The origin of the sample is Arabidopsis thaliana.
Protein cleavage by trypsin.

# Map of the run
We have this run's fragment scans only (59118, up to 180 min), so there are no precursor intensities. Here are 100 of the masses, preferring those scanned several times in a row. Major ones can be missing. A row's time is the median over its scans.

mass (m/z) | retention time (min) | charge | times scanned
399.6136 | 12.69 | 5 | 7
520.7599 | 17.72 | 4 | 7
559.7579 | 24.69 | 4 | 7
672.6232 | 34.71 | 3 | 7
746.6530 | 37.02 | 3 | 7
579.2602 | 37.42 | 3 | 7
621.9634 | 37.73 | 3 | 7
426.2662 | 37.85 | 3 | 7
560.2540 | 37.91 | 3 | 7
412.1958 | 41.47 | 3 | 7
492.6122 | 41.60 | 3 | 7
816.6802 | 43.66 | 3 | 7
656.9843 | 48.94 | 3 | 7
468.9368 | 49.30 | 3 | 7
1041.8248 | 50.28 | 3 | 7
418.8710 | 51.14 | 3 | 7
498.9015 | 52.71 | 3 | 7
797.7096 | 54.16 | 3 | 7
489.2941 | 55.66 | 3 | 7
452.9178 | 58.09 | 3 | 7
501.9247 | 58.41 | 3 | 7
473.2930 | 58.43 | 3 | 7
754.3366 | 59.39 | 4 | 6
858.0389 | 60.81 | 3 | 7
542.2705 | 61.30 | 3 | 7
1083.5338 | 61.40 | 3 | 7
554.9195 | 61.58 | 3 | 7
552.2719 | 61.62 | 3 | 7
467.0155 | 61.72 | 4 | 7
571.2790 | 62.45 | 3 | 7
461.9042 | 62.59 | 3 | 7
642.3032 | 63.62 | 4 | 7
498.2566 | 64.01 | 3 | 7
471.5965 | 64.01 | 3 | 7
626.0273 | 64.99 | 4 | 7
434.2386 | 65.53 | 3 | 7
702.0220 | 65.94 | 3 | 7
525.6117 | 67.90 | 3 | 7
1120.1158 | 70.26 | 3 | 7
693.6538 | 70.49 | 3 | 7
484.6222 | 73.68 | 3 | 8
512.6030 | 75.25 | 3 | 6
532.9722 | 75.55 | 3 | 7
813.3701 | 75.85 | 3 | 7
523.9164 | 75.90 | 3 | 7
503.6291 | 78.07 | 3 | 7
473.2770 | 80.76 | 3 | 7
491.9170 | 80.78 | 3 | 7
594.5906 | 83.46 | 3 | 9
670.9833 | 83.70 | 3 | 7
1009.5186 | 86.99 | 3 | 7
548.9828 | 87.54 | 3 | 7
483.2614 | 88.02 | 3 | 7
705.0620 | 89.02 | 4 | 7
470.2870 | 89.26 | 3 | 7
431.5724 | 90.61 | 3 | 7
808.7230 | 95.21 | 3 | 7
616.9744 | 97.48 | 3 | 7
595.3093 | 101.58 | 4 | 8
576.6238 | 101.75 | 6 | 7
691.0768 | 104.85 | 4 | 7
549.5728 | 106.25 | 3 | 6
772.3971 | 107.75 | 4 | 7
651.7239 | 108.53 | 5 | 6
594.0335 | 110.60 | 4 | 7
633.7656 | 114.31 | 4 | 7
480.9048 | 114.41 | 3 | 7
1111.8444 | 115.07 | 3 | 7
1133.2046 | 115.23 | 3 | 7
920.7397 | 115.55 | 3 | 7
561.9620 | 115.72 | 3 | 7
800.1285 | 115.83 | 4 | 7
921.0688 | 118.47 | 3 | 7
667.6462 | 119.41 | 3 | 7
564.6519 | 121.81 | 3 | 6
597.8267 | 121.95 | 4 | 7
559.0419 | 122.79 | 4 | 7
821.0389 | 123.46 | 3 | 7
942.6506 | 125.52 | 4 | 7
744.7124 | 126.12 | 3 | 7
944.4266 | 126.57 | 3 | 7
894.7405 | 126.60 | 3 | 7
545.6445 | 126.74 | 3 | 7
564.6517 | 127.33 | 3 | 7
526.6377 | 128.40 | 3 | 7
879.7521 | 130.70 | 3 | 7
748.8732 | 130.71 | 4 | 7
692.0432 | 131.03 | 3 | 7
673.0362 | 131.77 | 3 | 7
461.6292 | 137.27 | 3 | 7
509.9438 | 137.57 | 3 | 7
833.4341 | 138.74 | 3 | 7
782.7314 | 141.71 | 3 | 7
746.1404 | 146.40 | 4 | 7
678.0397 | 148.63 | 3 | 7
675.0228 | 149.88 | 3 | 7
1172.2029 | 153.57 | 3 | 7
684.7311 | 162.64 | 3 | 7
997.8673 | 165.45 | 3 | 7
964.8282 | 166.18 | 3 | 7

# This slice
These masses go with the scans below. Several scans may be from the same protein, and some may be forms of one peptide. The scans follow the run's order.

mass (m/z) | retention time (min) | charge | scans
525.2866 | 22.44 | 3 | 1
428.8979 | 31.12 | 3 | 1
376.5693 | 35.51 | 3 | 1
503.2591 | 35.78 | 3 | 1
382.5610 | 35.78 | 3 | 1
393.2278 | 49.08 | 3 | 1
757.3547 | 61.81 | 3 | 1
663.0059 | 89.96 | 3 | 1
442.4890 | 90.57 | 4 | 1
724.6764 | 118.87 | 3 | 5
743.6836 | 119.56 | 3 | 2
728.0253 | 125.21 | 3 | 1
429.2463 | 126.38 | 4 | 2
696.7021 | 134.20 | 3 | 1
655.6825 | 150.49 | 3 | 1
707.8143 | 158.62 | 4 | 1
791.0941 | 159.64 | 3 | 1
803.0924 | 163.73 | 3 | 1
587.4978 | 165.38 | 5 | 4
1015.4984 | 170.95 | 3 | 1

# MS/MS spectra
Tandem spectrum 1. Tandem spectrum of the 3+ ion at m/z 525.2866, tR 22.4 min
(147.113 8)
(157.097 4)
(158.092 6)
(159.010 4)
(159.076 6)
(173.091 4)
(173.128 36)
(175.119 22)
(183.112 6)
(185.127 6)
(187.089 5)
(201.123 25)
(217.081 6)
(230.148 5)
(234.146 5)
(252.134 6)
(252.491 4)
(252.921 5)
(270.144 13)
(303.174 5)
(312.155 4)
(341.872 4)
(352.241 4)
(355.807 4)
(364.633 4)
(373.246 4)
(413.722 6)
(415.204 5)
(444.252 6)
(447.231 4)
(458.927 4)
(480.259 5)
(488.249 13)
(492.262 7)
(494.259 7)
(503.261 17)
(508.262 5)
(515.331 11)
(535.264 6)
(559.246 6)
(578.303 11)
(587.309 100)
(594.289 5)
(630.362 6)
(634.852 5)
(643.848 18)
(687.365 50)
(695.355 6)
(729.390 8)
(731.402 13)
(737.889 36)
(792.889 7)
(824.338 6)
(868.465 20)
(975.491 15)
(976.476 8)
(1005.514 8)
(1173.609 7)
Suggested sequence: VTSLPAHHTDLVQR
Posterior probability: 0.99
Alternatives: none
Ions assigned: 158.09 (y1-NH3), 173.13 (a2), 175.12 (y1), 183.11 (b2-H2O), 201.12 (b2), 217.08 (TD internal), 270.14 (b3-H2O), 303.17 (y2), 492.26 (y13 3+), 494.26 (y8-H2O 2+), 503.26 (y8 2+), 515.33 (y4), 578.30 (y10-H2O 2+), 587.31 (y10 2+), 630.36 (y5), 634.85 (y11-H2O 2+), 643.85 (y11 2+), 687.37 (y12 2+), 731.40 (y6), 737.89 (y13 2+), 868.47 (y7), 1005.51 (y8), 1173.61 (y10)

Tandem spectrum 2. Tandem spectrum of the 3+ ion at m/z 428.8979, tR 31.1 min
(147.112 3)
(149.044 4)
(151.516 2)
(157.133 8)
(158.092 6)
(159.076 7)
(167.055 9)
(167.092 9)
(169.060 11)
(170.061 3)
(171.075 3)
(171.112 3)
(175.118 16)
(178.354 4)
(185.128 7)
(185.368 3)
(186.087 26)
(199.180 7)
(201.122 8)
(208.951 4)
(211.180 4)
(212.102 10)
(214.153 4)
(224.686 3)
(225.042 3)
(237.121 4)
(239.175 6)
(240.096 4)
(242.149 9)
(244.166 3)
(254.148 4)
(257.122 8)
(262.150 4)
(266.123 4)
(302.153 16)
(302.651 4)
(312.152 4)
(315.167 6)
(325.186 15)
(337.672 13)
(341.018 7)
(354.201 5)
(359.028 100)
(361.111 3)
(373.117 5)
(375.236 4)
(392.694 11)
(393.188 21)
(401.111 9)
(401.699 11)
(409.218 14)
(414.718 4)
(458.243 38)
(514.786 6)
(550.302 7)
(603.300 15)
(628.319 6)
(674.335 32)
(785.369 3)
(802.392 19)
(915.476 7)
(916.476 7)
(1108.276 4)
Suggested sequence: ANALLQAH[+57.0215]FSR
Posterior probability: 0.90
Alternatives: none
Ions assigned: 157.13 (AL-CO internal), 158.09 (a2), 169.06 (b2-NH3), 175.12 (y1), 185.13 (AL internal), 186.09 (b2), 214.15 (LQ-CO internal), 240.10 (b3-NH3), 242.15 (LQ internal), 257.12 (b3), 262.15 (y2), 266.12 (AH[+57.0215] internal), 302.15 (y4 2+), 337.67 (y5 2+), 392.69 (y6-H2O 2+), 393.19 (y6-NH3 2+), 401.70 (y6 2+), 409.22 (y3), 458.24 (y7 2+), 514.79 (y8 2+), 550.30 (y9 2+), 603.30 (y4), 674.34 (y5), 785.37 (y6-NH3), 802.39 (y6), 915.48 (y7), 916.48 (y7 iso1)

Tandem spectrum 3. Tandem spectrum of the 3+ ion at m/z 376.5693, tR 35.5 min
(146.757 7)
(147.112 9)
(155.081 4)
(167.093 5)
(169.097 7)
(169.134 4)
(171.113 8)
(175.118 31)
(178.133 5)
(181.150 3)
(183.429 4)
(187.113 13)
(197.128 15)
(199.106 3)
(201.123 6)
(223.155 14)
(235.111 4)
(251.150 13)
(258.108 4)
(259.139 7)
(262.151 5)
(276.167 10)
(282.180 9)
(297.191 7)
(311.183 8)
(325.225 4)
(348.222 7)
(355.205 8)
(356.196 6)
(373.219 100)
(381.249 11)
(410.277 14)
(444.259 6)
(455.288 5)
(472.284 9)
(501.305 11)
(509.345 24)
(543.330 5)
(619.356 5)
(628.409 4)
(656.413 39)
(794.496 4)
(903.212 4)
Suggested sequence: KPAIVFVPTR
Posterior probability: 0.99
Alternatives: none
Ions assigned: 169.10 (PA internal), 171.11 (PT-CO internal), 175.12 (y1), 187.11 (y3 2+), 197.13 (b4-NH3 2+), 199.11 (PT internal), 259.14 (y2-NH3), 276.17 (y2), 282.18 (PAI internal), 297.19 (b3), 355.21 (y3-H2O), 356.20 (y3-NH3), 373.22 (y3), 381.25 (PAIV internal), 410.28 (b4), 472.28 (y4), 509.35 (b5), 619.36 (y5), 656.41 (b6)

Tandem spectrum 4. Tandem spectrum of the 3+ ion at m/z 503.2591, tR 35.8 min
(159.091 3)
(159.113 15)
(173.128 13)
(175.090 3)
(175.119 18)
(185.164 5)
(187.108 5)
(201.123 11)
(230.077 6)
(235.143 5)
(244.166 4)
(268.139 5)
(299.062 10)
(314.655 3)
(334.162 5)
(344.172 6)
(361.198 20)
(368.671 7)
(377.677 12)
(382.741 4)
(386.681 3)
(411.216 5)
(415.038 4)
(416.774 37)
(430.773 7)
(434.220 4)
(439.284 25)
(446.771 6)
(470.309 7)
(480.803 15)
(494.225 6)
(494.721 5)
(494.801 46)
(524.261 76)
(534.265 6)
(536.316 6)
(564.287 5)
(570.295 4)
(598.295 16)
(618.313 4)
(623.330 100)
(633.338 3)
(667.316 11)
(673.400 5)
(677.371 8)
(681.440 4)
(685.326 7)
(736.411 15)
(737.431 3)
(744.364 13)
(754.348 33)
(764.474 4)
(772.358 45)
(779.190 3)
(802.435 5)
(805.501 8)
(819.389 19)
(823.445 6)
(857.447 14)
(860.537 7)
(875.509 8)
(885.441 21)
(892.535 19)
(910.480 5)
Suggested sequence: QRPSESSIVYWR
Posterior probability: 0.98
Alternatives: none
Ions assigned: 159.09 (imm(W)), 173.13 (SI-CO internal), 175.12 (y1), 201.12 (SI internal), 268.14 (b2-NH3), 334.16 (b6-H2O 2+), 344.17 (y2-NH3), 361.20 (y2), 377.68 (b7-H2O 2+), 386.68 (b7 2+), 434.22 (b8-H2O 2+), 524.26 (y3), 570.30 (a5), 598.30 (b5), 623.33 (y4), 667.32 (b6-H2O), 685.33 (b6), 736.41 (y5), 744.36 (a7), 754.35 (b7-H2O), 772.36 (b7), 823.45 (y6), 857.45 (a8), 885.44 (b8), 910.48 (y7)

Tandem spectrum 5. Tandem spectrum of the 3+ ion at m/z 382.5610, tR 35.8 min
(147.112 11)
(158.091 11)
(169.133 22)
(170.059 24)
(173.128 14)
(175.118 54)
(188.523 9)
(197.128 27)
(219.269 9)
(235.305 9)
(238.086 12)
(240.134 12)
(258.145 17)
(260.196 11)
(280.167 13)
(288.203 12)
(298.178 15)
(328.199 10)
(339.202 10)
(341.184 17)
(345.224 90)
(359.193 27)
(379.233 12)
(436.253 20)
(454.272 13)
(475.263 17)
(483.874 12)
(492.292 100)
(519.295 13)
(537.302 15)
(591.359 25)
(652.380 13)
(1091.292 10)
Suggested sequence: EKPVTVFGIR
Posterior probability: 0.99
Alternatives: none
Ions assigned: 158.09 (y1-NH3), 169.13 (PV-CO internal), 175.12 (y1), 197.13 (PV internal), 240.13 (b2-H2O), 258.15 (b2), 280.17 (PVT-H2O internal), 288.20 (y2), 298.18 (PVT internal), 328.20 (y3-NH3), 345.22 (y3), 436.25 (b4-H2O), 475.26 (y4-NH3), 492.29 (y4), 537.30 (b5-H2O), 591.36 (y5)

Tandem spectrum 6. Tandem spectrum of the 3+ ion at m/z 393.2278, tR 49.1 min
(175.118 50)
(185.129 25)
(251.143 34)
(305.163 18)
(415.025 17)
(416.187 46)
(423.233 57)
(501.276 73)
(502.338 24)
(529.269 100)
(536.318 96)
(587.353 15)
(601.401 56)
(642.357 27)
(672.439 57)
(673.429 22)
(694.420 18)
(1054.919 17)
Suggested sequence: GRDSIILTFR
Posterior probability: 0.99
Alternatives: none
Ions assigned: 175.12 (y1), 305.16 (y2-NH3), 416.19 (b4), 423.23 (y3), 501.28 (a5), 529.27 (b5), 536.32 (y4), 642.36 (b6)

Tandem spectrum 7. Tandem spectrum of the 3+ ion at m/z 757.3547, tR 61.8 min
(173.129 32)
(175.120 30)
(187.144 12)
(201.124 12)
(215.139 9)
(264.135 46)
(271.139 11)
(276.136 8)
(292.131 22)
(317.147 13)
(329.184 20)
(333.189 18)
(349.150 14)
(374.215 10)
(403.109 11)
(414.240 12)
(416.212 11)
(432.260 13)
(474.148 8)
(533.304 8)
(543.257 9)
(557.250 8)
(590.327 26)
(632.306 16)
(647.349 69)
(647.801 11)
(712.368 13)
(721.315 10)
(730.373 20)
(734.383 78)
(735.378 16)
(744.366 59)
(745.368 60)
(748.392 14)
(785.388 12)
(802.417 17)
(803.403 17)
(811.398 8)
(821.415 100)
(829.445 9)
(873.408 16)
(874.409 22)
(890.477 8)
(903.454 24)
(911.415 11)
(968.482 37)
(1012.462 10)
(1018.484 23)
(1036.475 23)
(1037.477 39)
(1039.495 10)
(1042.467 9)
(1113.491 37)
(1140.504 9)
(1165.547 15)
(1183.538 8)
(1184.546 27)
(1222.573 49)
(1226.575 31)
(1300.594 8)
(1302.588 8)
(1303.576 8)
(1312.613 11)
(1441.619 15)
Suggested sequence: TSQVGSGLVGDDDAFSSGGTVSAR
Posterior probability: 0.99
Alternatives: none
Ions assigned: 175.12 (y1), 317.15 (b3), 333.19 (y3), 403.11 (GDDD internal), 416.21 (b4), 432.26 (y4), 533.30 (y5), 590.33 (y6), 647.35 (y7), 712.37 (b8-H2O), 721.32 (y15 2+), 730.37 (b8), 734.38 (y8), 803.40 (y9-H2O), 821.42 (y9), 829.45 (b9), 968.48 (y10), 1302.59 (b14), 1441.62 (y15)

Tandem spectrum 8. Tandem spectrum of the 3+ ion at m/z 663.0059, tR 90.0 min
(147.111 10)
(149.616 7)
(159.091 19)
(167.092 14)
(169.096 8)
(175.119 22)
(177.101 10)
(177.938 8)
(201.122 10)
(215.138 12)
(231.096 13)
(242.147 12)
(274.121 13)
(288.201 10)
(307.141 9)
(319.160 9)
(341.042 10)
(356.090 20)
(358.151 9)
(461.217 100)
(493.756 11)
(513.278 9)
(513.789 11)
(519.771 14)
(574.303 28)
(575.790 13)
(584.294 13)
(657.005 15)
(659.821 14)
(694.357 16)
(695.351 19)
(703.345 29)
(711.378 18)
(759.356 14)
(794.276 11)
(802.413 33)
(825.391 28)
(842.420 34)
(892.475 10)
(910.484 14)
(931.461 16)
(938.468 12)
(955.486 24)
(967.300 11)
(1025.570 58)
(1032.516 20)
Suggested sequence: QSIRPEMITEVELPGC[+57.0215]K
Posterior probability: 0.99
Alternatives: none
Ions assigned: 147.11 (y1), 201.12 (SI internal), 215.14 (IT internal), 231.10 (TE internal), 307.14 (y2), 461.22 (y4), 519.77 (b9-H2O 2+), 574.30 (y5), 584.29 (b10-H2O 2+), 657.01 (prec-H2O 3+), 694.36 (b6-NH3), 703.35 (y6), 711.38 (b6), 802.41 (y7), 825.39 (b7-NH3), 842.42 (b7), 931.46 (y8), 938.47 (b8-NH3), 1032.52 (y9)

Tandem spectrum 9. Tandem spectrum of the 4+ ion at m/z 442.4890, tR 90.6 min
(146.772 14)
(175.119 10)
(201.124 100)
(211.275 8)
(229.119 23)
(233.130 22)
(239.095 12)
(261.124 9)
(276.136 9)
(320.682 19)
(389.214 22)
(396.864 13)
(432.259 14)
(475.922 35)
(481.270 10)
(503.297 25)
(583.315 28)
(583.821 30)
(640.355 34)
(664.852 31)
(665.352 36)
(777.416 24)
Suggested sequence: DILPYGFAIHHAGLSR
Posterior probability: 0.99
Alternatives: none
Ions assigned: 175.12 (y1), 201.12 (a2), 229.12 (b2), 233.13 (PY-CO internal), 261.12 (PY internal), 276.14 (GFA internal), 320.68 (y6 2+), 389.21 (y7 2+), 432.26 (y4), 475.92 (y13 3+), 481.27 (y9 2+), 503.30 (y5), 583.32 (y11 2+), 583.82 (y11 2+ iso1), 640.36 (y6), 664.85 (y12 2+), 665.35 (y12 2+ iso1), 777.42 (y7)

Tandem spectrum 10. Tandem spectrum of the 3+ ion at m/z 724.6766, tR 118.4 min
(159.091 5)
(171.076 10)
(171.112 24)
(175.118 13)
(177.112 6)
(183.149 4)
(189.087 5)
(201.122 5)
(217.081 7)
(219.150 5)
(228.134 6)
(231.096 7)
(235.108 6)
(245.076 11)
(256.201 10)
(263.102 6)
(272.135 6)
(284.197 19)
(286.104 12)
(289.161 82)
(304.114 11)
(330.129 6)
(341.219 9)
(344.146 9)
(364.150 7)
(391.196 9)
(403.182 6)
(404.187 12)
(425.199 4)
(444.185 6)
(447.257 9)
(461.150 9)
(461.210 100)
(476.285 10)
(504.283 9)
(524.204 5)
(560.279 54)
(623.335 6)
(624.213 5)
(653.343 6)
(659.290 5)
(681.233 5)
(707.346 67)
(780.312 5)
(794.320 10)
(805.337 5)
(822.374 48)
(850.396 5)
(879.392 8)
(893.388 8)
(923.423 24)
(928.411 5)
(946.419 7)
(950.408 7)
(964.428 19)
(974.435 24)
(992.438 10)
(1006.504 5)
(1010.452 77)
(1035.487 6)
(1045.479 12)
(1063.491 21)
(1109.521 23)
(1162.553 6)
Suggested sequence: GILGYTEDDVVSTDFVGDNR
Posterior probability: 0.99
Alternatives: none
Ions assigned: 171.08 (ST-H2O internal), 171.11 (b2), 175.12 (y1), 189.09 (ST internal), 217.08 (TD internal), 231.10 (TE internal), 235.11 (DF-CO internal), 245.08 (ED internal), 256.20 (a3), 263.10 (DF internal), 272.14 (y2-NH3), 284.20 (b3), 286.10 (STD-H2O internal), 289.16 (y2), 304.11 (STD internal), 330.13 (DDV internal), 341.22 (b4), 364.15 (TDF internal), 403.18 (y7-NH3 2+), 404.19 (y3), 444.19 (y4-NH3), 447.26 (ILGY internal), 461.15 (TEDD internal), 461.21 (y4), 476.29 (a5), 504.28 (b5), 560.28 (y5), 707.35 (y6), 805.34 (y7-NH3), 822.37 (y7), 923.42 (y8), 946.42 (b9-H2O), 964.43 (b9), 992.44 (y9-H2O), 1010.45 (y9), 1045.48 (b10-H2O), 1063.49 (b10), 1109.52 (y10), 1162.55 (b11)

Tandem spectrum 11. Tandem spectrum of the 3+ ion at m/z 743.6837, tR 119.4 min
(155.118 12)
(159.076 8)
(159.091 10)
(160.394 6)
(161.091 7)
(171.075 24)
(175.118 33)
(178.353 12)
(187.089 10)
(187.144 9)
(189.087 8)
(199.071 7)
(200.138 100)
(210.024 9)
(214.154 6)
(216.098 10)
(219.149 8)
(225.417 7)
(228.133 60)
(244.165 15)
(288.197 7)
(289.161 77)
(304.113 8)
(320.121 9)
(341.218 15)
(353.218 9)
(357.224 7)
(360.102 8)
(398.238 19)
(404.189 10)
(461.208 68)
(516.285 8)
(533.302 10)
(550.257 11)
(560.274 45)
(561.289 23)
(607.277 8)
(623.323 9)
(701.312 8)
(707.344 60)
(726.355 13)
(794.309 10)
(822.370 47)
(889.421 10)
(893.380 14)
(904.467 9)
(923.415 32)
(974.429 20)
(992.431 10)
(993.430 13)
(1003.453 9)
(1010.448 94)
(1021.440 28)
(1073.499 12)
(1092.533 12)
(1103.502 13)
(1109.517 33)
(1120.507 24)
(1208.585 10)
Relative to scan 10, this peptide measures about 57.02 Da heavier. Recurring here: scan 10's y3, y4, y5, y6, y7, y8, y9 and y10. Shifted by that mass: that scan's b2 to 228.13, b3 to 341.22, b4 to 398.24, b9 to 1021.44, b10 to 1120.51.
Suggested sequence: [+57.0215]-GILGYTEDDVVSTDFVGDNR
Posterior probability: 0.70
Alternatives: none
Ions assigned: 161.09 (ST-CO internal), 171.08 (ST-H2O internal), 175.12 (y1), 189.09 (ST internal), 200.14 (a2), 228.13 (b2), 289.16 (y2), 304.11 (STD internal), 341.22 (b3), 360.10 (EDD internal), 398.24 (b4), 404.19 (y3), 461.21 (y4), 560.27 (y5), 707.34 (y6), 822.37 (y7), 923.42 (y8), 992.43 (y9-H2O), 993.43 (y9-NH3), 1010.45 (y9), 1021.44 (b9), 1109.52 (y10), 1120.51 (b10), 1208.59 (y11)

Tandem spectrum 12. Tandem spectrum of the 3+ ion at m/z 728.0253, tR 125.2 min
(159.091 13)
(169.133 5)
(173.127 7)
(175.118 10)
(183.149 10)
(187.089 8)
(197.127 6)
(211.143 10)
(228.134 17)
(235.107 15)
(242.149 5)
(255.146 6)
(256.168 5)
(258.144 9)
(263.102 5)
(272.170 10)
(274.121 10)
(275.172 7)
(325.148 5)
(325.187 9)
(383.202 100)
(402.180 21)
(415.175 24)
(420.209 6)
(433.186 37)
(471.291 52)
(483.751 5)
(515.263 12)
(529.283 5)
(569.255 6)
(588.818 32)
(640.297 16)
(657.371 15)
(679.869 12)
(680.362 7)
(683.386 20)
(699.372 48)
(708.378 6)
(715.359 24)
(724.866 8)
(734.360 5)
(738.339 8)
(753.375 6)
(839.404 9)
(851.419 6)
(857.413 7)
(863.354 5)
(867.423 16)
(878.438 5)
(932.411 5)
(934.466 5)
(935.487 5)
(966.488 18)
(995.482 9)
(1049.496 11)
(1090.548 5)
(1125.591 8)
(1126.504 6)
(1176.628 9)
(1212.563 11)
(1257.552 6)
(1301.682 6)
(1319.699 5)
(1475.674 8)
Suggested sequence: IC[+57.0215]QLPSASIYDNYWPVQK
Posterior probability: 0.99
Alternatives: none
Ions assigned: 159.09 (imm(W)), 258.14 (y2-NH3), 274.12 (b2), 275.17 (y2), 325.19 (PVQ internal), 402.18 (b3), 471.29 (y4), 515.26 (b4), 657.37 (y5), 839.40 (b8-H2O), 857.41 (b8), 1049.50 (y8), 1212.56 (y9)

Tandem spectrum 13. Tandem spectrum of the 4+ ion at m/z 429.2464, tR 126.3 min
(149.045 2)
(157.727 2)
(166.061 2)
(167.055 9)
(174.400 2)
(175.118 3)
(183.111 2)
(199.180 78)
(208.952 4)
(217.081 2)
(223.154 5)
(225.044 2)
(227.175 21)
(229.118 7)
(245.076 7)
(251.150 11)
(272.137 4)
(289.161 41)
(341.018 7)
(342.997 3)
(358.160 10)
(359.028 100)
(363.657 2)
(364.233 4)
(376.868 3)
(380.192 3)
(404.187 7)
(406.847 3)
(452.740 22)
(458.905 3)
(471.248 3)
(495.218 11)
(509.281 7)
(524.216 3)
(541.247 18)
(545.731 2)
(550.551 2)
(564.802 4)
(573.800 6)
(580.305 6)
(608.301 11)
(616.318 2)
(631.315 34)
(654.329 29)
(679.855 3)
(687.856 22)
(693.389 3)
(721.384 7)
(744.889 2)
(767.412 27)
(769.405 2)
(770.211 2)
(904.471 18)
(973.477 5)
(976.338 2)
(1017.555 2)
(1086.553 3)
Suggested sequence: LLIIDEIHLLHDNR
Posterior probability: 0.99
Alternatives: none
Ions assigned: 175.12 (y1), 199.18 (a2), 217.08 (DE-CO internal), 223.15 (IH-CO internal), 227.18 (b2), 229.12 (ID internal), 245.08 (DE internal), 251.15 (IH internal), 272.14 (y2-NH3), 289.16 (y2), 358.16 (IDE internal), 364.23 (IHL internal), 380.19 (EIH internal), 404.19 (y3), 452.74 (y7 2+), 458.91 (y11 3+), 495.22 (DEIH internal), 509.28 (y8 2+), 524.22 (y4-NH3), 541.25 (y4), 564.80 (y9-H2O 2+), 573.80 (y9 2+), 631.32 (y10 2+), 654.33 (y5), 687.86 (y11 2+), 767.41 (y6), 904.47 (y7), 1017.56 (y8)

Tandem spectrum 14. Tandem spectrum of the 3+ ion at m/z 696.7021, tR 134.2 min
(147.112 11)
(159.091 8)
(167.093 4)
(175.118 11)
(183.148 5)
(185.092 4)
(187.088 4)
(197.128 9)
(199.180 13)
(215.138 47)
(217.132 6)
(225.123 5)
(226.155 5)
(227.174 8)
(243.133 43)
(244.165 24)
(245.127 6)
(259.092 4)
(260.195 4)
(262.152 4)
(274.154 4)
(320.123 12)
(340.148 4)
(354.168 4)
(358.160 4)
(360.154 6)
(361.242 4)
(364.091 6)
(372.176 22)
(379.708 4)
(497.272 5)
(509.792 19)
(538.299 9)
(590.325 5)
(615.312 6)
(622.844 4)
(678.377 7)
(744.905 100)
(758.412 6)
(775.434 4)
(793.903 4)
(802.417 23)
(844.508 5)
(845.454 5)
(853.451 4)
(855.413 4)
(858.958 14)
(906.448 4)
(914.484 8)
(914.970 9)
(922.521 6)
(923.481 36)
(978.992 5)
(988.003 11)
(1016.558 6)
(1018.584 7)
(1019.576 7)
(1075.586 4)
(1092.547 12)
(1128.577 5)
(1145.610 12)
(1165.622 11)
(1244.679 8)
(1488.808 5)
Suggested sequence: LEELDPFVEQIREETLK
Posterior probability: 0.99
Alternatives: none
Ions assigned: 147.11 (y1), 215.14 (a2), 217.13 (PF-CO internal), 225.12 (b2-H2O), 243.13 (b2), 245.13 (PF internal), 259.09 (EE internal), 260.20 (y2), 340.15 (ELD-H2O internal), 354.17 (b3-H2O), 358.16 (ELD internal), 360.15 (DPF internal), 361.24 (y3), 372.18 (b3), 379.71 (y6-NH3 2+), 622.84 (y10 2+), 744.91 (y12 2+), 758.41 (y6-NH3), 775.43 (y6), 793.90 (y13-NH3 2+), 802.42 (y13 2+), 855.41 (b14-H2O 2+), 858.96 (y14 2+), 906.45 (b15-NH3 2+), 914.48 (y15-H2O 2+), 923.48 (y15 2+), 978.99 (y16-H2O 2+), 988.00 (y16 2+), 1016.56 (y8), 1128.58 (y9-NH3), 1145.61 (y9), 1244.68 (y10), 1488.81 (y12)

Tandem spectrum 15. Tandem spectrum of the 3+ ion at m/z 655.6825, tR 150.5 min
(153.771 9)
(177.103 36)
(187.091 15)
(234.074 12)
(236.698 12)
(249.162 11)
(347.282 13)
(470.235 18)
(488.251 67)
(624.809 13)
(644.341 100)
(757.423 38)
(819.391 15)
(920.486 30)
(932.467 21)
Suggested sequence: FASGVLDELLYLGVPSER
Posterior probability: 0.90
Alternatives: none
Ions assigned: 470.24 (y4-H2O), 488.25 (y4), 644.34 (y6), 757.42 (y7), 819.39 (b8), 920.49 (y8), 932.47 (b9)

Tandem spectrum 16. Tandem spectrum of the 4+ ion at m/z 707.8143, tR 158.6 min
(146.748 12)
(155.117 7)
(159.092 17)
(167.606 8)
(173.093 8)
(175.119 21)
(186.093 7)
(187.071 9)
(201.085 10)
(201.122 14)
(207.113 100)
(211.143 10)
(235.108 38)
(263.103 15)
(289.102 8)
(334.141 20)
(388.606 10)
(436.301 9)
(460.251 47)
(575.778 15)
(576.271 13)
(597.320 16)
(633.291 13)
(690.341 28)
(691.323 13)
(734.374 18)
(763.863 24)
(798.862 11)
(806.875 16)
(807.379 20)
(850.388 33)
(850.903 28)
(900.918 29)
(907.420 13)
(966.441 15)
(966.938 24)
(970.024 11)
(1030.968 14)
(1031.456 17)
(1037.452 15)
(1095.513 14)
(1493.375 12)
Suggested sequence: SFFDAAEEMTSSLFDIMGDHHPSTR
Posterior probability: 0.99
Alternatives: none
Ions assigned: 175.12 (y1), 187.07 (DA internal), 201.12 (SL internal), 207.11 (a2), 235.11 (b2), 263.10 (FD internal), 334.14 (FDA internal), 460.25 (y4), 575.78 (y10 2+), 597.32 (y5), 633.29 (y11 2+), 734.37 (y6), 806.88 (y14 2+), 807.38 (y14 2+ iso1), 850.39 (y15 2+), 900.92 (y16 2+), 966.44 (y17 2+), 966.94 (y17 2+ iso1), 1030.97 (y18 2+), 1037.45 (y9)

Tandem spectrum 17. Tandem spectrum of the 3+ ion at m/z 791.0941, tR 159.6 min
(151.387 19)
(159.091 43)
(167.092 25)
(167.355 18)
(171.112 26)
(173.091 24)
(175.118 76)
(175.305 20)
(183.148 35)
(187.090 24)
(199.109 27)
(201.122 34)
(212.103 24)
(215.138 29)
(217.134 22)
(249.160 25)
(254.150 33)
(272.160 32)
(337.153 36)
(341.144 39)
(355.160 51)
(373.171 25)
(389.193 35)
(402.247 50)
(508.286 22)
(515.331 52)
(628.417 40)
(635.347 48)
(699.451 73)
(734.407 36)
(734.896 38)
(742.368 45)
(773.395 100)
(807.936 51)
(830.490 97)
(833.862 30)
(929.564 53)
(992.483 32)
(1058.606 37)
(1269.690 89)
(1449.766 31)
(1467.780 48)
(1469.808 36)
Suggested sequence: EAATITAVFPTPNEVMAILVQR
Posterior probability: 0.99
Alternatives: none
Ions assigned: 171.11 (AV internal), 173.09 (a2), 175.12 (y1), 199.11 (PT internal), 212.10 (PN internal), 215.14 (TI internal), 254.15 (TAV-H2O internal), 272.16 (TAV internal), 341.14 (PNE internal), 355.16 (b4-H2O), 373.17 (b4), 402.25 (y3), 515.33 (y4), 628.42 (y5), 635.35 (y11 2+), 699.45 (y6), 734.41 (y13 2+), 807.94 (y14 2+), 830.49 (y7), 929.56 (y8), 1058.61 (y9), 1269.69 (y11), 1449.77 (y13-H2O), 1467.78 (y13)

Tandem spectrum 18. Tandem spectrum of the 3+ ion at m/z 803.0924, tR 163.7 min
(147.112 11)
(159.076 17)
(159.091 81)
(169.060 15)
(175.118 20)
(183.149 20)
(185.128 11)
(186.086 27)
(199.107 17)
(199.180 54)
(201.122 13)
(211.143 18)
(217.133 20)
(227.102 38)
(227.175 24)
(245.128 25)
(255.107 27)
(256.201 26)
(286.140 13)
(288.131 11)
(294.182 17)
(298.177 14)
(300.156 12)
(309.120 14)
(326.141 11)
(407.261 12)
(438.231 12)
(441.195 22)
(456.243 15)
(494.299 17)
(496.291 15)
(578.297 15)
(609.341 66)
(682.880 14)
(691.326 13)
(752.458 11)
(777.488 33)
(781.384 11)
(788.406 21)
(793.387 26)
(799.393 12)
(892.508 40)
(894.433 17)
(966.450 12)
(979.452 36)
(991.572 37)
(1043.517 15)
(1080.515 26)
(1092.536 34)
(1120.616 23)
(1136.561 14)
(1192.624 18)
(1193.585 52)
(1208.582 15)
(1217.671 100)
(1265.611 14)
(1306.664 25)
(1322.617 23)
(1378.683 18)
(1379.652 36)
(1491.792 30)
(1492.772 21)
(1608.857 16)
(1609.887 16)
Suggested sequence: GQSAPLSSAPFFPEVDGLLSLFK
Posterior probability: 0.99
Alternatives: none
Ions assigned: 147.11 (y1), 169.06 (b2-NH3), 186.09 (b2), 245.13 (a3), 255.11 (b3-H2O), 286.14 (DGL internal), 294.18 (y2), 298.18 (PLS internal), 326.14 (b4-H2O), 407.26 (y3), 441.20 (PEVD internal), 456.24 (PLSSA internal), 494.30 (y4), 496.29 (y9 2+), 609.34 (y11 2+), 682.88 (y12 2+), 777.49 (y7), 781.38 (b9-H2O), 799.39 (b9), 892.51 (y8), 991.57 (y9), 1043.52 (b11), 1120.62 (y10), 1217.67 (y11), 1608.86 (y14)

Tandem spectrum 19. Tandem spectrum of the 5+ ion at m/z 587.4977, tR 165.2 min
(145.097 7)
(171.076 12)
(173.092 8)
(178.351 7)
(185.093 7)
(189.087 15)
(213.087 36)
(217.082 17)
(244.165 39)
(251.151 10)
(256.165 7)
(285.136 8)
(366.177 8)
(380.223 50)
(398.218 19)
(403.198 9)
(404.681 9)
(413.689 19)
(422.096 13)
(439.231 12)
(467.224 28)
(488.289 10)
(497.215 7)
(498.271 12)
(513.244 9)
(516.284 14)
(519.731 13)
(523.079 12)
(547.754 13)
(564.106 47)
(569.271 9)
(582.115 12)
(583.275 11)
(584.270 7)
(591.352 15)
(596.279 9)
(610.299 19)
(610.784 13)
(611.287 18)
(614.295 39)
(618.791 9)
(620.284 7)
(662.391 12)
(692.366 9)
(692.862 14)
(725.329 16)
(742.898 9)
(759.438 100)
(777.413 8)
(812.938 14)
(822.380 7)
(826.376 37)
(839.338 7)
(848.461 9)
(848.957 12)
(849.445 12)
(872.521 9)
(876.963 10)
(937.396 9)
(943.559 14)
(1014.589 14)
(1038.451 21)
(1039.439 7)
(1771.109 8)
Suggested sequence: no reliable match

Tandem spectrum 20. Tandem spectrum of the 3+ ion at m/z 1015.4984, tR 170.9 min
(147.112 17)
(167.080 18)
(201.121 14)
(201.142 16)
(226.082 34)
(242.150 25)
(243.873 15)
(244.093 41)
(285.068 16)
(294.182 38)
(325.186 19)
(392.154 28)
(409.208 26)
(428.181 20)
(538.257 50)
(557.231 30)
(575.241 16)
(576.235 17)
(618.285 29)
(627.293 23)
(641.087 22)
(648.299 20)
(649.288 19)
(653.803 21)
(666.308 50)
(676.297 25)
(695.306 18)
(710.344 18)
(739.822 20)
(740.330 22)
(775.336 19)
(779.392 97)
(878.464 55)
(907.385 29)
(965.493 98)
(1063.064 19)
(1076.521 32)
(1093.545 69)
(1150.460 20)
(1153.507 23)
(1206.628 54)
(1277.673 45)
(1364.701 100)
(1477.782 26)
Suggested sequence: ENPSFTFDETVQTAISALQSVLQEDFK
Posterior probability: 0.90
Alternatives: ENPAFTYDETVQTAISALQSVLQEDFK (0.05)
Ions assigned (top candidate): 147.11 (y1), 201.12 (TV internal), 226.08 (b2-H2O), 242.15 (LQ internal), 244.09 (b2), 294.18 (y2), 409.21 (y3), 428.18 (b4), 538.26 (y4), 557.23 (b5-H2O), 575.24 (b5), 648.30 (y5-H2O), 649.29 (y5-NH3), 666.31 (y5), 676.30 (b6), 695.31 (PSFTFD internal), 779.39 (y6), 878.46 (y7), 965.49 (y8), 1076.52 (y9-NH3), 1093.55 (y9), 1150.46 (b10-H2O), 1206.63 (y10), 1277.67 (y11), 1364.70 (y12), 1477.78 (y13)

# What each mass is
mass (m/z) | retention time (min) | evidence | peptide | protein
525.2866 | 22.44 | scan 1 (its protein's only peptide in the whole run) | VTSLPAHHTDLVQR | At2g30780 (rests on one peptide)
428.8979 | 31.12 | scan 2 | ANALLQAH[+57.0215]FSR | BRR2A
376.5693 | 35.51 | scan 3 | KPAIVFVPTR | BRR2A (or a close relative)
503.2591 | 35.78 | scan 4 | QRPSESSIVYWR | SLK2
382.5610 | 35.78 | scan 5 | EKPVTVFGIR | GAPC1 (or a close relative)
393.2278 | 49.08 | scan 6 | GRDSIILTFR | CPSF160
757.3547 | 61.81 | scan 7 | TSQVGSGLVGDDDAFSSGGTVSAR | CPSF160
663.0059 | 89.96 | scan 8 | QSIRPEMITEVELPGC[+57.0215]K | CPSF160
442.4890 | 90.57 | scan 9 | DILPYGFAIHHAGLSR | BRR2A
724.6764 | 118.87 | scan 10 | GILGYTEDDVVSTDFVGDNR | GAPC1 (or a close relative)
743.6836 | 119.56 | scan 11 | [+57.0215]-GILGYTEDDVVSTDFVGDNR (uncertain) | GAPC1 (or a close relative), if the peptide is right
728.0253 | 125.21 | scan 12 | IC[+57.0215]QLPSASIYDNYWPVQK | CPSF160
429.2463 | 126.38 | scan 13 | LLIIDEIHLLHDNR | BRR2A
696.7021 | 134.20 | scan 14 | LEELDPFVEQIREETLK | BRR2A
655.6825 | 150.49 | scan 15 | FASGVLDELLYLGVPSER | SLK2
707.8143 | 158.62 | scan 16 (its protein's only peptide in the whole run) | SFFDAAEEMTSSLFDIMGDHHPSTR | Mal d 1-associated protein (Q9SJ60) (rests on one peptide)
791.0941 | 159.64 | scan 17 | EAATITAVFPTPNEVMAILVQR | SEC10a (or a close relative)
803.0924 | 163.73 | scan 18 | GQSAPLSSAPFFPEVDGLLSLFK | SEC10a (or a close relative)
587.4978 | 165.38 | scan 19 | no label | -
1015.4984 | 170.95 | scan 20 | ENPSFTFDETVQTAISALQSVLQEDFK | PAA1

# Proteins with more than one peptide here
- Scans 2, 3, 9, 13 and 14: 5 peptides of DExH-box ATP-dependent RNA helicase DExH12 (BRR2A, Q9SYP1). These scans cover residues 635-648, 800-815, 1583-1592, 1621-1637 and 1918-1928 of its 2171 residues. 1 of the peptides could also come from a close relative.
- Scans 4 and 15: 2 peptides of Probable transcriptional regulator SLK2 (SLK2, Q94BP0). These scans cover residues 305-316 and 383-400 of its 816 residues.
- Scans 5 and 10: 2 peptides of Glyceraldehyde-3-phosphate dehydrogenase GAPC1, cytosolic (GAPC1, P25858). These scans cover residues 75-84 and 276-295 of its 338 residues. Each could also come from a close relative. Scan 11 may belong here too.
- Scans 6, 7, 8 and 12: 4 peptides of Cleavage and polyadenylation specificity factor subunit 1 (CPSF160, Q9FGR0). These scans cover residues 132-141, 209-232, 560-576 and 1000-1017 of its 1442 residues.
- Scans 17 and 18: 2 peptides of Exocyst complex component SEC10a (SEC10a, X5JA13). These scans cover residues 75-97 and 351-372 of its 825 residues. Each could also come from a close relative.